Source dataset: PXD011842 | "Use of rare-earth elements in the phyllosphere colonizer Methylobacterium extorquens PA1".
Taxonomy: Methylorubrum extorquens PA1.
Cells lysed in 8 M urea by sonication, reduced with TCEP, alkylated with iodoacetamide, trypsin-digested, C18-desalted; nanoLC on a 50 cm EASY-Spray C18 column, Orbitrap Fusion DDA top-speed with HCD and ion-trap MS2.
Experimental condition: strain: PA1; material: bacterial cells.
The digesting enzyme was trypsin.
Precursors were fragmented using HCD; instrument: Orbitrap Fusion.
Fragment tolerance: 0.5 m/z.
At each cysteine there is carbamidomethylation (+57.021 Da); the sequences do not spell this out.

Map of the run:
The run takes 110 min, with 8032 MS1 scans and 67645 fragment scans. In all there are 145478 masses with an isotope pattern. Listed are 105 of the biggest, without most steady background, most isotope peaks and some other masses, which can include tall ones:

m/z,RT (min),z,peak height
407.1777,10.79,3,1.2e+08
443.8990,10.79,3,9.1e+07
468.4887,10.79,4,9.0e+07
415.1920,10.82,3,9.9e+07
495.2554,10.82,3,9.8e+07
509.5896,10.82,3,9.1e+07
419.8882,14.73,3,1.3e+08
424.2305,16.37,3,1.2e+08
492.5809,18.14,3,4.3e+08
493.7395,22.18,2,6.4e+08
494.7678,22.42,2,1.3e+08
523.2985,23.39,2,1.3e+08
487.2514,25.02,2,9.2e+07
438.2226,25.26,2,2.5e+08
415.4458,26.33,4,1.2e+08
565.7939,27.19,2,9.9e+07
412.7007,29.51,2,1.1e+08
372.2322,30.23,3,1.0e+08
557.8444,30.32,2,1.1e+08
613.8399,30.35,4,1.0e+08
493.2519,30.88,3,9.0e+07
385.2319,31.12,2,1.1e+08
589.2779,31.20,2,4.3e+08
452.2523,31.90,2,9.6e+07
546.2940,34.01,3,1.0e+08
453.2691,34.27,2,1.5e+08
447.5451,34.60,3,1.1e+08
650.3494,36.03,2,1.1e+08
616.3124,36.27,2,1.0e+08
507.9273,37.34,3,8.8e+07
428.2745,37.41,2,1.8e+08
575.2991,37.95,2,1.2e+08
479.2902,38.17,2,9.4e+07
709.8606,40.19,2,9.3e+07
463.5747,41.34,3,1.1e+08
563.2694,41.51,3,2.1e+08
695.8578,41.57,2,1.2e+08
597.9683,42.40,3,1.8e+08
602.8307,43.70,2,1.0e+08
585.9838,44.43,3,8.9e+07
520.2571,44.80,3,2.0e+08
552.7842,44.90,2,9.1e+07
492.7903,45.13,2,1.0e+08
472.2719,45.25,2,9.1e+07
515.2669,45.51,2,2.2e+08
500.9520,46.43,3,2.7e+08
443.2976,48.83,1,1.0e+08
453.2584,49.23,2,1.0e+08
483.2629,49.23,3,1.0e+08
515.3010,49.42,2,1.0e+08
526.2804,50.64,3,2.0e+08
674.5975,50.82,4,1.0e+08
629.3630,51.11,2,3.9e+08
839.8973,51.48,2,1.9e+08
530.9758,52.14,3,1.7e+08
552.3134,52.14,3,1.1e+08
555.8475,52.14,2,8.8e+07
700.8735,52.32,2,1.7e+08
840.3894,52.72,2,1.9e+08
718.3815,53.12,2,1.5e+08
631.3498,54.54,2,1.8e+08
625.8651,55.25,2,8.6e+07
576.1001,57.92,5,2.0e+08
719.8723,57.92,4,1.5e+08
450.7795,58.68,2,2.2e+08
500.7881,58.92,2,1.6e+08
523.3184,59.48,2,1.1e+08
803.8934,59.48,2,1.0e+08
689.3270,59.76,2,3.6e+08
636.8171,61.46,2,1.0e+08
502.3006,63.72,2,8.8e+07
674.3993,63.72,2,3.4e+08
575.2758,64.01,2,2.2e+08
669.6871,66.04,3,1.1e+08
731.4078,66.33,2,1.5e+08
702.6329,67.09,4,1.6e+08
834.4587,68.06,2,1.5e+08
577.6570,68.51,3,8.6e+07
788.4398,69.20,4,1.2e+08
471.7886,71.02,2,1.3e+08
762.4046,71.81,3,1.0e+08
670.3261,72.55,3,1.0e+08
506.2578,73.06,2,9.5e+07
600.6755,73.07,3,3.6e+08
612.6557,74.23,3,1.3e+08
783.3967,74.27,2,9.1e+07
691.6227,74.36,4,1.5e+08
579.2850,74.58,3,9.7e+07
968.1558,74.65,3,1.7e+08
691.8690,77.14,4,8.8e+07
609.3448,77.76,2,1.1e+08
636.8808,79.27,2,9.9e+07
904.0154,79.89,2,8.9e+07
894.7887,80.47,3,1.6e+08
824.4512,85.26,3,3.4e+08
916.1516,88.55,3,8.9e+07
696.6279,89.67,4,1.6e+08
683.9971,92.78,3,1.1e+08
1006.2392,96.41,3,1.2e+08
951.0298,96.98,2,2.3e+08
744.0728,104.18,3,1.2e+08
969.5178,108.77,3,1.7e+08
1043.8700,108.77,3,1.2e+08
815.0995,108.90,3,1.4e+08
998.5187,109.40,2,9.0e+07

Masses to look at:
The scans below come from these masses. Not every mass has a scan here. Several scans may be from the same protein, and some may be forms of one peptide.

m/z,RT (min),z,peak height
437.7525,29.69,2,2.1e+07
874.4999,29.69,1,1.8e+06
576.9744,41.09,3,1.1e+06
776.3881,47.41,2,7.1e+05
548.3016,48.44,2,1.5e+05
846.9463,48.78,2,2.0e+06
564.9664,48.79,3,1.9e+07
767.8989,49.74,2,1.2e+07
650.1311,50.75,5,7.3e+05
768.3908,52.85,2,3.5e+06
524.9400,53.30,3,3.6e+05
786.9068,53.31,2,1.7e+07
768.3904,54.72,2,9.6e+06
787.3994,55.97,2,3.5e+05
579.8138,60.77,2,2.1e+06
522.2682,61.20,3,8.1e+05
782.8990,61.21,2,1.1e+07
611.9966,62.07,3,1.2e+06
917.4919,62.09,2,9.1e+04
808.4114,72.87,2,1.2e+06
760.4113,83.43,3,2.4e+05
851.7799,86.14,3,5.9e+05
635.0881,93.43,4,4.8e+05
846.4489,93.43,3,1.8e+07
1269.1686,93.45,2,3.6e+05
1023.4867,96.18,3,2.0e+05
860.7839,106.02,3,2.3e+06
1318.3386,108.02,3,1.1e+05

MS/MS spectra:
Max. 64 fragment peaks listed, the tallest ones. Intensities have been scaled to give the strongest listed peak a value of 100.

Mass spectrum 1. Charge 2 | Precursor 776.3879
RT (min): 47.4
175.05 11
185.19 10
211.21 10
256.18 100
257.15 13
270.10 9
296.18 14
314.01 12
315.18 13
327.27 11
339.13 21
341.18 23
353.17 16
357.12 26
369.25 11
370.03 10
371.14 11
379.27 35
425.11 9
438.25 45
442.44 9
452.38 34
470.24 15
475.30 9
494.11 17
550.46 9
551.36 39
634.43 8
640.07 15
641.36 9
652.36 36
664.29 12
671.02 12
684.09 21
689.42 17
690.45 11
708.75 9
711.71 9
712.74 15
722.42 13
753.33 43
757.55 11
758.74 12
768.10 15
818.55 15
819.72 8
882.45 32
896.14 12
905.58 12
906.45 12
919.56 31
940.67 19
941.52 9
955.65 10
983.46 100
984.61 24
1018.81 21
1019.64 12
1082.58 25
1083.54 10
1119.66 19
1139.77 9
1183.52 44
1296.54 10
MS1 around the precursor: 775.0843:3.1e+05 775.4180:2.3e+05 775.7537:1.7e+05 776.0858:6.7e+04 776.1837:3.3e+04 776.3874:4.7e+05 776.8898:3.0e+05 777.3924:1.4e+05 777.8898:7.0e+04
Ranking:
- VGVITVTETTGN[+0.9840]GM[+15.9949]R (98%)
From: ATP synthase epsilon chain (atpC, A0A1S1P610, Methylorubrum extorquens)
What each peak is: y1 (175.05) | b3 (256.18) | b4 (369.25) | y3 (379.27) | a5 (442.44) | b5-H2O (452.38) | b5 (470.24) | y4 (494.11) | y5 or b6-H2O (551.36) | y6 (652.36) | y7 (753.33) | y8 (882.45) | y9 (983.46) | y9 M+1 (984.61) | y10 (1082.58) | y10 M+1 (1083.54) | y11 (1183.52) | y12 (1296.54)

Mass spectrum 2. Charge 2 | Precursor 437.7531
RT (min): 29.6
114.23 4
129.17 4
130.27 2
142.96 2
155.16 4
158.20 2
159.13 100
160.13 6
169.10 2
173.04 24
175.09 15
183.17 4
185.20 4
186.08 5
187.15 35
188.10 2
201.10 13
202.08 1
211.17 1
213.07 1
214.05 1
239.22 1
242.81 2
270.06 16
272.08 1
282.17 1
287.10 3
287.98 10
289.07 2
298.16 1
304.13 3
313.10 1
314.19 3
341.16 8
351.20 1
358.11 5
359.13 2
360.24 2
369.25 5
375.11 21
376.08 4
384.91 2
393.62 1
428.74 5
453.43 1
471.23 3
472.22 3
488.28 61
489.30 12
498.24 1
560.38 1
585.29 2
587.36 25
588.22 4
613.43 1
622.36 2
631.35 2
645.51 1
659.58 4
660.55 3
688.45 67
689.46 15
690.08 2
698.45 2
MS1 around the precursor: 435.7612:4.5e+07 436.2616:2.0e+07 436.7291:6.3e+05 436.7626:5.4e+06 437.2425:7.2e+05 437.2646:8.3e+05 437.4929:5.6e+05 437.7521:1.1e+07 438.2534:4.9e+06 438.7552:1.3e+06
Ranking:
- SVTVLAER (99%)
From: ATP synthase epsilon chain (atpC, A0A1S1P610, Methylorubrum extorquens)
What each peak is: a2 (159.13) | y1 (175.09) | b2 (187.15) | b3-H2O (270.06) | y2-NH3 (287.10) | b3 (287.98) | y2 (304.13) | y3-NH3 (358.11) | b4-H2O (369.25) | y3 (375.11) | y3 M+1 (376.08) | prec-H2O++ (428.74) | y4-NH3 (471.23) | y4 (488.28) | y4 M+1 (489.30) | y5 (587.36) | y5 M+1 (588.22) | y6 (688.45) | y6 M+1 (689.46)

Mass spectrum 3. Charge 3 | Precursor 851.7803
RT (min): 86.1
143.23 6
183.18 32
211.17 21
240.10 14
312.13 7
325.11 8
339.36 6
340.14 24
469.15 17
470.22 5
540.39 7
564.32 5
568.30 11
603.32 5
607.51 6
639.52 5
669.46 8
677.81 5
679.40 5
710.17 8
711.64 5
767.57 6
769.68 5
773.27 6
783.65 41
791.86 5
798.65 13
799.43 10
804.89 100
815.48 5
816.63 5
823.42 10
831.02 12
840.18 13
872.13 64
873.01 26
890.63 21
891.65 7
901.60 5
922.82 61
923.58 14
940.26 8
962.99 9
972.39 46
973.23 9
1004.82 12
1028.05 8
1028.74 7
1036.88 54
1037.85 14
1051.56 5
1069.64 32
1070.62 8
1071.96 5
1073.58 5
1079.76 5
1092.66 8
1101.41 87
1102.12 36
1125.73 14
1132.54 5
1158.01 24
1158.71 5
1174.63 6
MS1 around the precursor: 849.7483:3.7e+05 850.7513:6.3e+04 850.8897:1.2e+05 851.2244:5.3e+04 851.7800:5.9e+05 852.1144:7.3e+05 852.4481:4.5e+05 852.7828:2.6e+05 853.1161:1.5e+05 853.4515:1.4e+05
Ranking:
- AAPIEEVTPGM[+15.9949]IDREIEAVELVR (90%)
From: ATP synthase epsilon chain (atpC, A0A1S1P610, Methylorubrum extorquens)
What each peak is: b2 (143.23) | b3 (240.10) | y10++ (607.51) | y6-NH3 (669.46) | b7 (710.17) | y7 (815.48) | y14++ (823.42) | y15++ (872.13) | y16++ (922.82) | y17-H2O++ (962.99) | y17++ (972.39) | y18++ (1036.88) | y19++ (1101.41) | y20++ (1158.01)

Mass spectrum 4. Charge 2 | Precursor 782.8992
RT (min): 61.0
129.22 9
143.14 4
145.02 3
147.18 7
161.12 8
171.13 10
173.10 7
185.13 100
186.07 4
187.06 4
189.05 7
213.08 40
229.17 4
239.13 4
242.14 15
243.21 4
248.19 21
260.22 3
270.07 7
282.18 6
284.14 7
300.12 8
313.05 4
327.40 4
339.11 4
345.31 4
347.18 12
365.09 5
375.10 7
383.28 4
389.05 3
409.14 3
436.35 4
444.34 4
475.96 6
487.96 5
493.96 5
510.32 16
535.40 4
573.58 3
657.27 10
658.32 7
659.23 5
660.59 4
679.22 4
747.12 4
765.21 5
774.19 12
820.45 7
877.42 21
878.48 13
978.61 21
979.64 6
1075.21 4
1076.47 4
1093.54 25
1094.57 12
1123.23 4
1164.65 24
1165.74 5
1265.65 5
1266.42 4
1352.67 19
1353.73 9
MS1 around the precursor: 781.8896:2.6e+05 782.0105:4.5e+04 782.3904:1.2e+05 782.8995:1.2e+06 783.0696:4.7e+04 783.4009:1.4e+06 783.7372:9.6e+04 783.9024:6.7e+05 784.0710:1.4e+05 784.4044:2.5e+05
Ranking:
- LVSTADTGYFYVTK (99%)
From: Large ribosomal subunit protein bL33 (rpmG, A9W3L4, Methylorubrum extorquens)
What each peak is: y1-H2O (129.22) | y1 (147.18) | a2 (185.13) | b2 (213.08) | y2 (248.19) | b3-H2O (282.18) | b3 (300.12) | y3 (347.18) | b4-H2O (383.28) | a5 (444.34) | y4 (510.32) | y5 (657.27) | prec-H2O++ (774.19) | y6 (820.45) | y7 (877.42) | y7 M+1 (878.48) | y8 (978.61) | y8 M+1 (979.64) | y9-NH3 (1076.47) | y9 (1093.54) | y9 M+1 (1094.57) | y10 (1164.65) | y10 M+1 (1165.74) | y11 (1265.65) | y12 (1352.67) | y12 M+1 (1353.73)

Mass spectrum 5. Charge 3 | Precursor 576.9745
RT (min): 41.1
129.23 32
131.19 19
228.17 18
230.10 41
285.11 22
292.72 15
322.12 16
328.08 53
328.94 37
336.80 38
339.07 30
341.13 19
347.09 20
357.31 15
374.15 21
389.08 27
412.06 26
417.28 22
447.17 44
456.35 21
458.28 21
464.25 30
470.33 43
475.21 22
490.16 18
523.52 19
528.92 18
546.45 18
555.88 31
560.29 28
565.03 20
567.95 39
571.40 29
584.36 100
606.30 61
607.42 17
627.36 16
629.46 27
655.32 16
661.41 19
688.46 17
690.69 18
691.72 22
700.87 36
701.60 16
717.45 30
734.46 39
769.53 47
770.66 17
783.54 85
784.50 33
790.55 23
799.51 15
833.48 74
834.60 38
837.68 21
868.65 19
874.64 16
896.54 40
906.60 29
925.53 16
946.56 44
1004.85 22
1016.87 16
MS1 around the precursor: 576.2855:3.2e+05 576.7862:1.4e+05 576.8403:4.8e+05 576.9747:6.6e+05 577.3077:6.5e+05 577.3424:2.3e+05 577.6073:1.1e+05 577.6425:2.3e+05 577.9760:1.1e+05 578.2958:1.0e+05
Ranking:
- REALNAQIVQMQEAK (99%)
From: ATP synthase epsilon chain (atpC, A0A1S1P610, Methylorubrum extorquens)
What each peak is: a1 or y1-H2O (129.23) | b5++ (292.72) | b3 (357.31) | y7++ (417.28) | y4-NH3 (458.28) | b4 (470.33) | y4 (475.21) | b5 (584.36) | y5 (606.30) | y5 M+1 (607.42) | b6 (655.32) | y6 (734.46) | b7 (783.54) | b7 M+1 (784.50) | y7 (833.48) | y7 M+1 (834.60) | b8 (896.54) | y8 (946.56)

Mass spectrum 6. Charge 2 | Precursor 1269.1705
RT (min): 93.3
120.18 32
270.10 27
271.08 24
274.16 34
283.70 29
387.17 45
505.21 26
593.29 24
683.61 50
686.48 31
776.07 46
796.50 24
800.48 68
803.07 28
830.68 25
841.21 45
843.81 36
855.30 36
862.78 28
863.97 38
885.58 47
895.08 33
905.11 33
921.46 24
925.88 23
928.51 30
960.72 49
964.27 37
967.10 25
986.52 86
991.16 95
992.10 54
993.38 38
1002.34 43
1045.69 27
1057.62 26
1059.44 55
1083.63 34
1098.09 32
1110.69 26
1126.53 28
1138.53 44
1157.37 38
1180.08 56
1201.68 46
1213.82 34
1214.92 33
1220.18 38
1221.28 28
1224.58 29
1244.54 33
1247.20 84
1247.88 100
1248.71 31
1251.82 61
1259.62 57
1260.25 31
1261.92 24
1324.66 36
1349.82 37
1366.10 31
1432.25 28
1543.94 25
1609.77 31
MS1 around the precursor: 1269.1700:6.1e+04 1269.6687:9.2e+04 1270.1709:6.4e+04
Ranking:
- AAPIEEVTPGMIDREIEAVELVR (90%)
From: ATP synthase epsilon chain (atpC, A0A1S1P610, Methylorubrum extorquens)
What each peak is: y2 (274.16) | y3 (387.17) | b6-H2O (593.29) | y6 (686.48) | b15-H2O++ (796.50) | y15++ (863.97) | y8 (928.51) | y17++ (964.27) | y9 (1057.62) | y10 (1213.82) | y10 M+1 (1214.92) | y22-H2O++ (1224.58) | prec-H2O++ (1260.25) | b13 (1324.66) | b15 (1609.77)

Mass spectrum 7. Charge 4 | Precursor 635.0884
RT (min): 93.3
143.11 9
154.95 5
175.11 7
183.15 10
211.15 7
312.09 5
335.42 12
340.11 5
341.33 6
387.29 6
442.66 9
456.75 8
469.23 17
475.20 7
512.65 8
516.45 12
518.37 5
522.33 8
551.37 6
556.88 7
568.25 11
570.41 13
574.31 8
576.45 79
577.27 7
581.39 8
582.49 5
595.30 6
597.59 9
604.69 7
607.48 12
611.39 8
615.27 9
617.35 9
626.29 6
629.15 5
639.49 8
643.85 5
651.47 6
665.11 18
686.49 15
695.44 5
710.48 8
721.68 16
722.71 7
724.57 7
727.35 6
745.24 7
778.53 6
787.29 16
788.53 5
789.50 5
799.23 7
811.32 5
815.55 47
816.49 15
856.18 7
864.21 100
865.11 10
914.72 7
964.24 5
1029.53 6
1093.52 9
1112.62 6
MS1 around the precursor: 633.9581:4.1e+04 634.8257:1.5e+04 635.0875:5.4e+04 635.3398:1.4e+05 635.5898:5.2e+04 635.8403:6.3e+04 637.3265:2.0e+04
Same neutral mass as scan 6, in a different charge state and at about the same time. Shared peaks include scan 6's y3, y6, y15++ and y17++.
Ranking:
- AAPIEEVTPGMIDREIEAVELVR (99%)
From: ATP synthase epsilon chain (atpC, A0A1S1P610, Methylorubrum extorquens)
What each peak is: b2 (143.11) | y1 (175.11) | y3 (387.29) | y4 (516.45) | y15+++ (576.45) | y10++ (607.48) | b6 (611.39) | y11++ (665.11) | y6 (686.49) | b7 (710.48) | y12++ (721.68) | y13++ (787.29) | y7 (815.55) | y7 M+1 (816.49) | y15++ (864.21) | y16++ (914.72) | y17++ (964.24) | y19++ (1093.52)

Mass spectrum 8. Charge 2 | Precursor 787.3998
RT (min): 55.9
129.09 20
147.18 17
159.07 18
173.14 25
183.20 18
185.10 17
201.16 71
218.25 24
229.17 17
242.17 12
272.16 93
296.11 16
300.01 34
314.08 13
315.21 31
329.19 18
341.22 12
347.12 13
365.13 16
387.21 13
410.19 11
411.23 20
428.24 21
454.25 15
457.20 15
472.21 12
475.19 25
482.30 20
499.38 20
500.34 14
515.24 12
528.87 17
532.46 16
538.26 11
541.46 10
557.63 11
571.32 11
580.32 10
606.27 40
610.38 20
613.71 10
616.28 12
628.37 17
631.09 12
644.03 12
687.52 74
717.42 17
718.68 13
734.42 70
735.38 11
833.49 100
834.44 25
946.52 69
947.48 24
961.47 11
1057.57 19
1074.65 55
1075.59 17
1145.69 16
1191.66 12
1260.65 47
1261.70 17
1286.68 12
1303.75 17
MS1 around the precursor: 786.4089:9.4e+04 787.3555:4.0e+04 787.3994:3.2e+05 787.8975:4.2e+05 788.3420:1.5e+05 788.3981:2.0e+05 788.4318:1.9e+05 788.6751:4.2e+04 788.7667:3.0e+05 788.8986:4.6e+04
Compared with scan 5, this peptide measures about 155.12 Da lighter. Recurring here: that scan's y4, y5, y6, y7 and y8. Moved by the same mass: scan 5's b6 to 500.34 (b5 here), b7 to 628.37 (b6 here).
Ranking:
- EALN[+0.9840]AQIVQMQEAK (65%)
- EALNAQ[+0.9840]IVQMQEAK (30%)
These differ only in where the modification sits.
From: ATP synthase epsilon chain (atpC, A0A1S1P610, Methylorubrum extorquens)
What each peak is under the best match: y1-H2O (129.09) | y1 (147.18) | a2 (173.14) | b2-H2O (183.20) | b2 (201.16) | y2 (218.25) | y3 (347.12) | b4-H2O (411.23) | a5 (472.21) | y4 (475.19) | b5-H2O (482.30) | b5 (500.34) | y5 (606.27) | b6-H2O (610.38) | b6 (628.37) | y11++ (631.09) | y12++ (687.52) | y6-NH3 (717.42) | y6 (734.42) | y6 M+1 (735.38) | y7 (833.49) | y7 M+1 (834.44) | y8 (946.52) | y8 M+1 (947.48) | y9-NH3 (1057.57) | y9 (1074.65) | y9 M+1 (1075.59) | y10 (1145.69) | y11 (1260.65) | y11 M+1 (1261.70)

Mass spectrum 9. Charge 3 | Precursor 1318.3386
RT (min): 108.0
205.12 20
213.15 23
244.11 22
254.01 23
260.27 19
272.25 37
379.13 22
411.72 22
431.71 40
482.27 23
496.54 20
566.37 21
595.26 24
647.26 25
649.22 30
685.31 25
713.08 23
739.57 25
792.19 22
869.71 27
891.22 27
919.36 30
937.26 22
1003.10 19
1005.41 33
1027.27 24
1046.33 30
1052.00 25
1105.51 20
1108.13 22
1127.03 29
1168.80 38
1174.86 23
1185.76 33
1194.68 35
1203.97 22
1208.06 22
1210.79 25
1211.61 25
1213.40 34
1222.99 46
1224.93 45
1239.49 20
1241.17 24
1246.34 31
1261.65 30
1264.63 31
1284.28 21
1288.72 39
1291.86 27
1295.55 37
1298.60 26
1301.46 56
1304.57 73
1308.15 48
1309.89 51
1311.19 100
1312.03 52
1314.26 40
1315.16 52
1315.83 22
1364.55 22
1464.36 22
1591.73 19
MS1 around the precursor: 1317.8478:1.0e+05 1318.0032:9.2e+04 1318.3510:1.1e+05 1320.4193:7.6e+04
Ranking: no reliable match

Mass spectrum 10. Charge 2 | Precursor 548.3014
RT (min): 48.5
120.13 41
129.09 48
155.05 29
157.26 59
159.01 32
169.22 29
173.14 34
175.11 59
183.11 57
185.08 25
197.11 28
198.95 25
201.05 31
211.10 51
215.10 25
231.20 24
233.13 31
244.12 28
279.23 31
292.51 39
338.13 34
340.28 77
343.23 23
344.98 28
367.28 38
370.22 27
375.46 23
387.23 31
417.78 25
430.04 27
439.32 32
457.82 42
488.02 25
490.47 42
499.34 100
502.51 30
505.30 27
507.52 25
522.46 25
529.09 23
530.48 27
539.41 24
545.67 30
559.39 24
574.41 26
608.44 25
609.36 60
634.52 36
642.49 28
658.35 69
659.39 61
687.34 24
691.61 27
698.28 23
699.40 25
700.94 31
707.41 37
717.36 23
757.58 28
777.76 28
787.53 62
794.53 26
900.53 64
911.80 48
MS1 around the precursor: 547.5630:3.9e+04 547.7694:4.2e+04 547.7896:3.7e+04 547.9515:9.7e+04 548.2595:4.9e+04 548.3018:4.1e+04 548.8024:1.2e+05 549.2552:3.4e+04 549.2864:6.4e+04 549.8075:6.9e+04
Ranking:
- LAGFVAQAYR (85%)
From: OsmC family protein (KEC54_23915, A0AAX3WEZ6, Methylorubrum extorquens)
What each peak is: F immonium (120.13) | a2 or y1-H2O (157.26) | y1 (175.11) | b2 (185.08) | y2 (338.13) | prec-H2O++ (539.41) | b6 (559.39) | y5 (608.44) | b7 (687.34) | y6 (707.41)

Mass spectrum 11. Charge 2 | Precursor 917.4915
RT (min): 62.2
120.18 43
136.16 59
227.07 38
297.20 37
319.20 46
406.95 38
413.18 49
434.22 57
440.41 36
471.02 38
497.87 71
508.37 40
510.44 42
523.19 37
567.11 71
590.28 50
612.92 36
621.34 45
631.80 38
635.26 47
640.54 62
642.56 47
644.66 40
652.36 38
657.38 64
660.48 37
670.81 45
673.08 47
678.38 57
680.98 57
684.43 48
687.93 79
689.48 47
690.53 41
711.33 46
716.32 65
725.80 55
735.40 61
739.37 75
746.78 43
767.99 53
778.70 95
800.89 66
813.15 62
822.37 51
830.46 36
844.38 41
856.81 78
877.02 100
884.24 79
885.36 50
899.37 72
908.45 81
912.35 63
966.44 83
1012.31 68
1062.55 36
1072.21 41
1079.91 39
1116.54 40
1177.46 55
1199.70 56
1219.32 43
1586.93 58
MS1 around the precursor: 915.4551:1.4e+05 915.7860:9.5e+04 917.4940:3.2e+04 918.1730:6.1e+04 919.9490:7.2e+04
Ranking:
- IRLVSTADTGYFYVTK (90%)
From: Large ribosomal subunit protein bL33 (rpmG, A9W3L4, Methylorubrum extorquens)
What each peak is: F immonium (120.18) | Y immonium (136.16) | y4 (510.44) | y5 (657.38) | prec-H2O++ (908.45) | b14 (1586.93)

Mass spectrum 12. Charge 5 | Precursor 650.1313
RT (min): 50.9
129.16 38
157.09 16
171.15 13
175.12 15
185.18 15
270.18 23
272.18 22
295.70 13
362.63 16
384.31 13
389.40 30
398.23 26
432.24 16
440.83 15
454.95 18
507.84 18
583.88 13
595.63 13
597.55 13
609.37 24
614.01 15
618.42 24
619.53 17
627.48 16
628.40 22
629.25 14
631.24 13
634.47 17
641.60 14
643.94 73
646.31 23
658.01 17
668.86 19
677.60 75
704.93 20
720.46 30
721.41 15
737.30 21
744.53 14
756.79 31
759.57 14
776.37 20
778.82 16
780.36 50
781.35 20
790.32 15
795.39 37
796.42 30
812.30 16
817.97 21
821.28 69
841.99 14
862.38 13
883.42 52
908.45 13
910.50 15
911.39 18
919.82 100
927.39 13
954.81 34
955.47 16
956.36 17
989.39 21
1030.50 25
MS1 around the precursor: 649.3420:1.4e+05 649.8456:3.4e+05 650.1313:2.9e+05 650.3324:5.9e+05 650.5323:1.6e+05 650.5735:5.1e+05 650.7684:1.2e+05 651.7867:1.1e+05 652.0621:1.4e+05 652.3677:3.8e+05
Ranking: no peptide assigned

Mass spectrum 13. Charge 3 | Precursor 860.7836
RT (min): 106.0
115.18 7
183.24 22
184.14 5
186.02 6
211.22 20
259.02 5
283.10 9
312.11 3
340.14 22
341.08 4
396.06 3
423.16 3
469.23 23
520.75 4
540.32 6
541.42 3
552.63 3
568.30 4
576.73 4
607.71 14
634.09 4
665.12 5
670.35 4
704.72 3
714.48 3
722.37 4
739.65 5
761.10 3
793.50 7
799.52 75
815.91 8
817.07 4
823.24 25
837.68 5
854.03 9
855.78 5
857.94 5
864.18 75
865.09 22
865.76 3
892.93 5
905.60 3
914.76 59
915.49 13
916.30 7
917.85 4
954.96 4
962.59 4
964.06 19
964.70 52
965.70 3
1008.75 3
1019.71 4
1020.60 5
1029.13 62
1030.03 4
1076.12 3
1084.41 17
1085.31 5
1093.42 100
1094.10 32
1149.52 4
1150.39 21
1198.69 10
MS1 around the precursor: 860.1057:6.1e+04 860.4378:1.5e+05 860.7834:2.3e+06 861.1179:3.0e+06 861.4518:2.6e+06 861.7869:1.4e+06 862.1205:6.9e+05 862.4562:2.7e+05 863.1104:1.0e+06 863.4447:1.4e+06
Against scan 7, this peptide measures about 43.00 Da heavier. Shared peaks include that scan's y10++, y11++, y15++, y16++, y17++ and y19++. Shifted by that mass: scan 7's b2 to 186.02.
Ranking:
- [+43.0058]-AAPIEEVTPGMIDREIEAVELVR (75%)
From: ATP synthase epsilon chain (atpC, A0A1S1P610, Methylorubrum extorquens), if the peptide is right
What each peak is: b1 (115.18) | b2 (186.02) | b3 (283.10) | y10++ (607.71) | y11++ (665.12) | y21+++ (799.52) | y22+++ (823.24) | y15++ (864.18) | y16++ (914.76) | y17++ (964.06) | y19-H2O++ or y19-NH3++ (1084.41) | y19++ (1093.42)

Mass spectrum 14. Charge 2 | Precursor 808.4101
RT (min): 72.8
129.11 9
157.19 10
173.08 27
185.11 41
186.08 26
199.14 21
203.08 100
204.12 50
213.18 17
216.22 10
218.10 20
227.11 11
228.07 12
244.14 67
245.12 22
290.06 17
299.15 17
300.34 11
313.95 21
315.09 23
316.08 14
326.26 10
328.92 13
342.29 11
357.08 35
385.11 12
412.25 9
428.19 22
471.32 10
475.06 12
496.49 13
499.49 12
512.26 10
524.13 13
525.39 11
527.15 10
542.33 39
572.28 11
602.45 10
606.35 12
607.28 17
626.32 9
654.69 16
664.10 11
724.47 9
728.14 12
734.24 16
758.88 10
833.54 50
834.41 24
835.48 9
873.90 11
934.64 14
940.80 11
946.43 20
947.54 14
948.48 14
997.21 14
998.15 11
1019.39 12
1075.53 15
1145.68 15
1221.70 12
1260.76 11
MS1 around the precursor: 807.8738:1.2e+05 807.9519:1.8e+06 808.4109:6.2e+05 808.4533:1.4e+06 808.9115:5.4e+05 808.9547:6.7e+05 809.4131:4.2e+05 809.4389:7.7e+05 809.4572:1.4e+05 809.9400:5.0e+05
Compared with scan 5, the neutral mass is about 113.10 Da lighter. Recurring here: scan 5's y4, y5, y6, y7 and y8. Shifted by that mass: that scan's b3 to 244.14 (b2 here), b4 to 357.08 (b3 here), b5 to 471.32 (b4 here), b6 to 542.33 (b5 here).
Ranking:
- [+43.0058]-EALNAQIVQMQEAK (90%)
From: ATP synthase epsilon chain (atpC, A0A1S1P610, Methylorubrum extorquens)
What each peak is: y1-H2O (129.11) | b1 (173.08) | a2 (216.22) | y2 (218.10) | b2 (244.14) | b3 (357.08) | b4 (471.32) | y4 (475.06) | b5-H2O (524.13) | b5-NH3 (525.39) | b5 (542.33) | y5 (606.35) | y6 (734.24) | y7 (833.54) | y7 M+1 (834.41) | y8 (946.43) | y8 M+1 (947.54) | y10 (1145.68)

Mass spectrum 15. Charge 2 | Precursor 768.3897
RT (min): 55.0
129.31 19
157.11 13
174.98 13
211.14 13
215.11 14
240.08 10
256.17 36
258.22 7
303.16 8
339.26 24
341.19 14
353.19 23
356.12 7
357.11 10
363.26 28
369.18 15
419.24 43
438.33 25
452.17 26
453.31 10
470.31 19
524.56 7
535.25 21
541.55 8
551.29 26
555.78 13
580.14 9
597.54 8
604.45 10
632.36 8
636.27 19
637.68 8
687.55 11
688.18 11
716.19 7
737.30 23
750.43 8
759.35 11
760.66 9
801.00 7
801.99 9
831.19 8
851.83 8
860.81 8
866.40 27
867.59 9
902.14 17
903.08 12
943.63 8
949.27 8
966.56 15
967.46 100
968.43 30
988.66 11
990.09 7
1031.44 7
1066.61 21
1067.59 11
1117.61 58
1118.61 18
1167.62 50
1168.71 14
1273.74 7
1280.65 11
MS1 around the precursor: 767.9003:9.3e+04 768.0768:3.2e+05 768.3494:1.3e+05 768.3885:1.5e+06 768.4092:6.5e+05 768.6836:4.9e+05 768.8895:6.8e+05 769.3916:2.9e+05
Relative to scan 1, this peptide measures about 16.00 Da lighter. Shared peaks include that scan's b3 and b5. Moved by the same mass: scan 1's y3 to 363.26, y6 to 636.27, y7 to 737.30, y8 to 866.40, y9 to 967.46.
Ranking:
- VGVITVTETTGN[+0.9840]GMR (98%)
From: ATP synthase epsilon chain (atpC, A0A1S1P610, Methylorubrum extorquens)
What each peak is: b2 (157.11) | b3 (256.17) | a4 (341.19) | y3 (363.26) | b4 or y7++ (369.18) | b5 (470.31) | y5 (535.25) | b6-H2O (551.29) | y6 (636.27) | y7 (737.30) | prec-H2O++ (759.35) | y8 (866.40) | y8 M+1 (867.59) | y9 (967.46) | y9 M+1 (968.43) | y10 (1066.61) | y10 M+1 (1067.59) | y11 (1167.62) | y11 M+1 (1168.71) | y12 (1280.65)

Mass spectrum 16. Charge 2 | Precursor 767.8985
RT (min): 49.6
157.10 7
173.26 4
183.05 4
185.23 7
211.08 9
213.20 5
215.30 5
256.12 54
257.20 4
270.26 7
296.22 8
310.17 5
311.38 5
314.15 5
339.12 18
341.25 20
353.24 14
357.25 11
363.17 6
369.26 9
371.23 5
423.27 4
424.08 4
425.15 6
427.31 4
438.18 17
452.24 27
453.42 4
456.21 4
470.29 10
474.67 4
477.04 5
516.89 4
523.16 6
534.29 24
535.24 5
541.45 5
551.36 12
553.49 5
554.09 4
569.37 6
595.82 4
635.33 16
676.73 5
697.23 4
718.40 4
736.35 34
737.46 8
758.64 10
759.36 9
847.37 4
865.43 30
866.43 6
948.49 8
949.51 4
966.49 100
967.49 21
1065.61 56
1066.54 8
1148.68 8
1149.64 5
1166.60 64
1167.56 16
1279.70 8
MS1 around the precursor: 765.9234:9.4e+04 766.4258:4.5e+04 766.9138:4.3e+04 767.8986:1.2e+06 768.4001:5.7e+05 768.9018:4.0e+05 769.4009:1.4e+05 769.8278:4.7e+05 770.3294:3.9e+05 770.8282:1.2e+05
Relative to scan 15, this peptide measures about 0.98 Da lighter. The peaks in common include scan 15's b3, b5 and y3.
Ranking:
- VGVITVTETTGNGMR (99%)
From: ATP synthase epsilon chain (atpC, A0A1S1P610, Methylorubrum extorquens)
What each peak is: b3 (256.12) | a4 (341.25) | y3 (363.17) | b4 (369.26) | b5-H2O (452.24) | b5-H2O M+1 (453.42) | b5 (470.29) | y5 (534.29) | y5 M+1 (535.24) | a6 (541.45) | b6-H2O (551.36) | b6 (569.37) | y6 (635.33) | y7 (736.35) | y7 M+1 (737.46) | y8-H2O (847.37) | y8 (865.43) | y8 M+1 (866.43) | y9-H2O (948.49) | y9 (966.49) | y9 M+1 (967.49) | y10 (1065.61) | y10 M+1 (1066.54) | y11-H2O (1148.68) | y11 (1166.60) | y11 M+1 (1167.56) | y12 (1279.70)

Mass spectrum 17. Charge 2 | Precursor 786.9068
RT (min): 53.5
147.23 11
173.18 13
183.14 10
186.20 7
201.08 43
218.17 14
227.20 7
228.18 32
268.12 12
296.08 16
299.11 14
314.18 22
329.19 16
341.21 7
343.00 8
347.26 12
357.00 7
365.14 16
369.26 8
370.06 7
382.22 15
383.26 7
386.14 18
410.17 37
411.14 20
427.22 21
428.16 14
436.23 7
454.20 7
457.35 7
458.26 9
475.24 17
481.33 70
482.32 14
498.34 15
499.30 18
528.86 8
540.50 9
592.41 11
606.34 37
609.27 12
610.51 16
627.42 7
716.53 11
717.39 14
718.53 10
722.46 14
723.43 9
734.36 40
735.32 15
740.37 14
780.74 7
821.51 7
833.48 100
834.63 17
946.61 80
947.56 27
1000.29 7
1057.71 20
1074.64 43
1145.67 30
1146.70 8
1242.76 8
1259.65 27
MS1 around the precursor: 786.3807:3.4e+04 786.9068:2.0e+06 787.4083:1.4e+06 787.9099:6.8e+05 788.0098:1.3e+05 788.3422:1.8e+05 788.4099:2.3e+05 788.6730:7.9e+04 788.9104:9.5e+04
Against scan 14, the neutral mass is about 43.01 Da lighter. Shared peaks include scan 14's y2, y4, y5, y6, y7, y8 and y10. Moved by the same mass: that scan's b2 to 201.08, b3 to 314.18, b5 to 499.30.
Ranking:
- EALNAQIVQMQEAK (99%)
From: ATP synthase epsilon chain (atpC, A0A1S1P610, Methylorubrum extorquens)
What each peak is: y1 (147.23) | a2 (173.18) | b2-H2O (183.14) | b2 (201.08) | y2 (218.17) | b3 (314.18) | y3-H2O (329.19) | y3 (347.26) | b4-H2O (410.17) | y4-H2O (457.35) | y4-NH3 (458.26) | y4 (475.24) | b5-H2O (481.33) | b5 (499.30) | y9-H2O++ (528.86) | y5 (606.34) | b6-H2O (609.27) | b6 (627.42) | y6-NH3 (717.39) | b7-H2O or y13++ (722.46) | y6 (734.36) | y6 M+1 (735.32) | b7 (740.37) | b8-H2O (821.51) | y7 (833.48) | y7 M+1 (834.63) | y8 (946.61) | y8 M+1 (947.56) | y9 (1074.64) | y10 (1145.67) | y10 M+1 (1146.70) | y11-NH3 (1242.76) | y11 (1259.65)

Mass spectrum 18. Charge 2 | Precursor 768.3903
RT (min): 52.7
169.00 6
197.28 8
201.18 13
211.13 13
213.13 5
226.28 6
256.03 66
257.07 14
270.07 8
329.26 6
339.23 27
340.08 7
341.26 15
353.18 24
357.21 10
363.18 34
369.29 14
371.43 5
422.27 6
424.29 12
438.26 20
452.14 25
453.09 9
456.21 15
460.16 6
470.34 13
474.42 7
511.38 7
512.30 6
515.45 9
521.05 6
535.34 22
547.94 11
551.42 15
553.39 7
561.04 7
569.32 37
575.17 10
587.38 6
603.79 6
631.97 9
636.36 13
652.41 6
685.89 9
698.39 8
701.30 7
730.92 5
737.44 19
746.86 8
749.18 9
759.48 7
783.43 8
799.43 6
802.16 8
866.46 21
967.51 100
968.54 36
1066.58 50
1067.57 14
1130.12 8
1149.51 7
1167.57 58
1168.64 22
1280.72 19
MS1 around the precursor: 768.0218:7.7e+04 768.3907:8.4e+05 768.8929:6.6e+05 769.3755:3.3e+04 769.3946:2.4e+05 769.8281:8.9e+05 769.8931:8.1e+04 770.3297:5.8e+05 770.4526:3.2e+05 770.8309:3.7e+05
Same precursor as scan 15, but 2 min earlier. The peaks in common include that scan's y5, y6, y7, y8, y9, y10, y11 and y12.
Ranking:
- VGVITVTETTGN[+0.9840]GMR (95%)
From: ATP synthase epsilon chain (atpC, A0A1S1P610, Methylorubrum extorquens)
What each peak is: a4 (341.26) | y3 (363.18) | b4 (369.29) | b5 (470.34) | y5 (535.34) | b6-H2O (551.42) | b6 (569.32) | y12-H2O++ (631.97) | y6 (636.36) | b7-H2O (652.41) | y7 (737.44) | prec-H2O++ (759.48) | b8 (799.43) | y8 (866.46) | y9 (967.51) | y9 M+1 (968.54) | y10 (1066.58) | y10 M+1 (1067.57) | y11-H2O (1149.51) | y11 (1167.57) | y11 M+1 (1168.64) | y12 (1280.72)

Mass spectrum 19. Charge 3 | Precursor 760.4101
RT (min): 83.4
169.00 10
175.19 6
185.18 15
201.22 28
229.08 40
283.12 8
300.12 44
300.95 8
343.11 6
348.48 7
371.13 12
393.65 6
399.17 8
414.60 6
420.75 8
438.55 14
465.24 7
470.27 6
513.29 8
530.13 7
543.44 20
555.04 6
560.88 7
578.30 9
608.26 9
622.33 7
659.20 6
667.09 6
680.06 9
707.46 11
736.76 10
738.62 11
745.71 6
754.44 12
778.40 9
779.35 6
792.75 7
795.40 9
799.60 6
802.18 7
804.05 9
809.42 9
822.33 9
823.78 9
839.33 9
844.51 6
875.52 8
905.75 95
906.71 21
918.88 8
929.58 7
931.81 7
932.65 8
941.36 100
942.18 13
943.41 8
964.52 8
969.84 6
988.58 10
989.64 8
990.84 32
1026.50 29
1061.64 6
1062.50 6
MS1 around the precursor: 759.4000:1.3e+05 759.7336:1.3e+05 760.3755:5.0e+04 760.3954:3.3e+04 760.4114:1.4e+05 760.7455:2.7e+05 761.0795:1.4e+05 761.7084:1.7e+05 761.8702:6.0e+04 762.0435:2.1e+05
Ranking:
- DLAVAPQIRPDDIPAVASAGFR (99%)
From: TIGR01244 family phosphatase (KEC54_21675, A0AAX3WCB8, Methylorubrum extorquens)
What each peak is: y1 (175.19) | b2 (229.08) | b3 (300.12) | b4 (399.17) | b5 (470.27) | y11-H2O++ (543.44) | y6 (608.26) | y7 (707.46) | y14++ (736.76) | prec-H2O+++ (754.44) | y8 (778.40) | y9 (875.52) | y17++ (905.75) | y18++ (941.36) | b9 (964.52) | y10 (988.58) | y10 M+1 (989.64) | y19++ (990.84) | y20++ (1026.50) | b10 (1061.64)

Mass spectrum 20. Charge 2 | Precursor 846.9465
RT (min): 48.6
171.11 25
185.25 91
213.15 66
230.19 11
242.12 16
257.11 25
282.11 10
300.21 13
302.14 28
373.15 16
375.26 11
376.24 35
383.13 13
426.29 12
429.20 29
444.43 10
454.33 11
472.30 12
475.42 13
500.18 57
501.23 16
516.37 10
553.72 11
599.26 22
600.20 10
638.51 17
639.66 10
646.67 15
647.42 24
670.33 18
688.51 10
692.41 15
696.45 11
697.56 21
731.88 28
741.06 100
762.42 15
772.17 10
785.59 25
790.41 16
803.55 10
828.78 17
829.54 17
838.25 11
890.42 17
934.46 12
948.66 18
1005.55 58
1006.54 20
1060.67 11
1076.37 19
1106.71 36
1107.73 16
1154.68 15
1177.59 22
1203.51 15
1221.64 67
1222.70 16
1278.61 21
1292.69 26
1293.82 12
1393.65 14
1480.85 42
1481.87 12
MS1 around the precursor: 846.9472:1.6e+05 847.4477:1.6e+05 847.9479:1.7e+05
Against scan 4, the neutral mass is about 128.09 Da heavier. Shared peaks include that scan's b2 and b3. Shifted by that mass: that scan's y2 to 376.24 (y3 here), y3 to 475.42 (y4 here), y4 to 638.51 (y5 here), y5 to 785.59 (y6 here), y6 to 948.66 (y7 here).
Ranking:
- LVSTADTGYFYVTKK (99%)
From: Large ribosomal subunit protein bL33 (rpmG, A9W3L4, Methylorubrum extorquens)
What each peak is: a2 (185.25) | b2 (213.15) | b3-H2O (282.11) | b3 (300.21) | y3 (376.24) | b5-H2O (454.33) | b5 (472.30) | y4 (475.42) | y5 (638.51) | b7-H2O (670.33) | b7 or y12-H2O++ (688.51) | y12++ (697.56) | y13++ (741.06) | y6 (785.59) | y14++ (790.41) | prec-H2O++ (838.25) | b9-H2O (890.42) | y7 (948.66) | y8 (1005.55) | y8 M+1 (1006.54) | y9 (1106.71) | y9 M+1 (1107.73) | y10 (1221.64) | y10 M+1 (1222.70) | y11 (1292.69) | y11 M+1 (1293.82) | y12 (1393.65) | y13 (1480.85) | y13 M+1 (1481.87)

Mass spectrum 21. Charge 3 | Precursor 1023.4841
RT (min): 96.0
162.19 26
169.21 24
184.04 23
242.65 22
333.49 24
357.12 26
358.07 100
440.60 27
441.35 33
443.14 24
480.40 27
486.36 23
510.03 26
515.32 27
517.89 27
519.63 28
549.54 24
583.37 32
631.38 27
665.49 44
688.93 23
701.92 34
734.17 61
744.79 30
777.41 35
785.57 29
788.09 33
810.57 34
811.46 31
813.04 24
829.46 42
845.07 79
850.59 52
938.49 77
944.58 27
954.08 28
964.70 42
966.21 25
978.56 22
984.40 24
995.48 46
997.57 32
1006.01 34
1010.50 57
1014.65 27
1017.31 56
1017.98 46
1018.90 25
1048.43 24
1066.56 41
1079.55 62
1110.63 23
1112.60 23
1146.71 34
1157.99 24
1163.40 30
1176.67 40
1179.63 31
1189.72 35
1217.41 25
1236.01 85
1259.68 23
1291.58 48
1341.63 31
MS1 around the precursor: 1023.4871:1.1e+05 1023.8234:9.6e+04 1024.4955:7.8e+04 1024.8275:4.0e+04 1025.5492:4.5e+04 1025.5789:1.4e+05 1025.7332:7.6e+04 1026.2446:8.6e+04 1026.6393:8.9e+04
Ranking: unassigned

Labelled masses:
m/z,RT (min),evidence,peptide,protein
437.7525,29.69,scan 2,SVTVLAER,atpC
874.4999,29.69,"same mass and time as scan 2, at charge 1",SVTVLAER,atpC
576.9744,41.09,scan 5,REALNAQIVQMQEAK,atpC
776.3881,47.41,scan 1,VGVITVTETTGN[+0.9840]GM[+15.9949]R,atpC
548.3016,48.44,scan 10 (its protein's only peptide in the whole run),LAGFVAQAYR,OsmC family protein (A0AAX3WEZ6) (rests on one peptide)
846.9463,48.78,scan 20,LVSTADTGYFYVTKK,rpmG
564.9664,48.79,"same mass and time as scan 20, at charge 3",LVSTADTGYFYVTKK,rpmG
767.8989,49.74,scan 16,VGVITVTETTGNGMR,atpC
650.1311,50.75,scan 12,unknown,-
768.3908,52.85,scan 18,VGVITVTETTGN[+0.9840]GMR,atpC
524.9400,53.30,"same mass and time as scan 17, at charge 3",EALNAQIVQMQEAK,atpC
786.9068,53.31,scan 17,EALNAQIVQMQEAK,atpC
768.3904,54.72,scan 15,VGVITVTETTGN[+0.9840]GMR,atpC
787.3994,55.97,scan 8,EALN[+0.9840]AQIVQMQEAK (site uncertain),atpC
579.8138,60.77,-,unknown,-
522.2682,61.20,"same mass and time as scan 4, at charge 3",LVSTADTGYFYVTK,rpmG
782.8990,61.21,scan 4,LVSTADTGYFYVTK,rpmG
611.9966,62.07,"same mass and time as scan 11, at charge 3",IRLVSTADTGYFYVTK,rpmG
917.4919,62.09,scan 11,IRLVSTADTGYFYVTK,rpmG
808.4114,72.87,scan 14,[+43.0058]-EALNAQIVQMQEAK,atpC
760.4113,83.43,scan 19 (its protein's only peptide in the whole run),DLAVAPQIRPDDIPAVASAGFR,TIGR01244 family phosphatase (A0AAX3WCB8) (rests on one peptide)
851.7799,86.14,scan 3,AAPIEEVTPGM[+15.9949]IDREIEAVELVR,atpC
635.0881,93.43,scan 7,AAPIEEVTPGMIDREIEAVELVR,atpC
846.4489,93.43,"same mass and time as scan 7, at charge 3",AAPIEEVTPGMIDREIEAVELVR,atpC
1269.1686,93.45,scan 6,AAPIEEVTPGMIDREIEAVELVR,atpC
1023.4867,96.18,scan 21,unknown,-
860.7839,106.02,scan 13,[+43.0058]-AAPIEEVTPGMIDREIEAVELVR (uncertain),"atpC, if the peptide is right"
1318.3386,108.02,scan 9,unknown,-

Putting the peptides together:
- Scans 1, 2, 3, 5, 6, 7, 8, 14, 15, 16, 17 and 18: 5 peptides of ATP synthase epsilon chain (atpC, A0A1S1P610, Methylorubrum extorquens). These scans cover residues 47-61, 75-105 and 114-128 of its 133 residues. Scan 13 may belong here too.
- Scans 4, 11 and 20: 3 peptides of Large ribosomal subunit protein bL33 (rpmG, A9W3L4, Methylorubrum extorquens). These scans cover residues 9-25 of its 55 residues.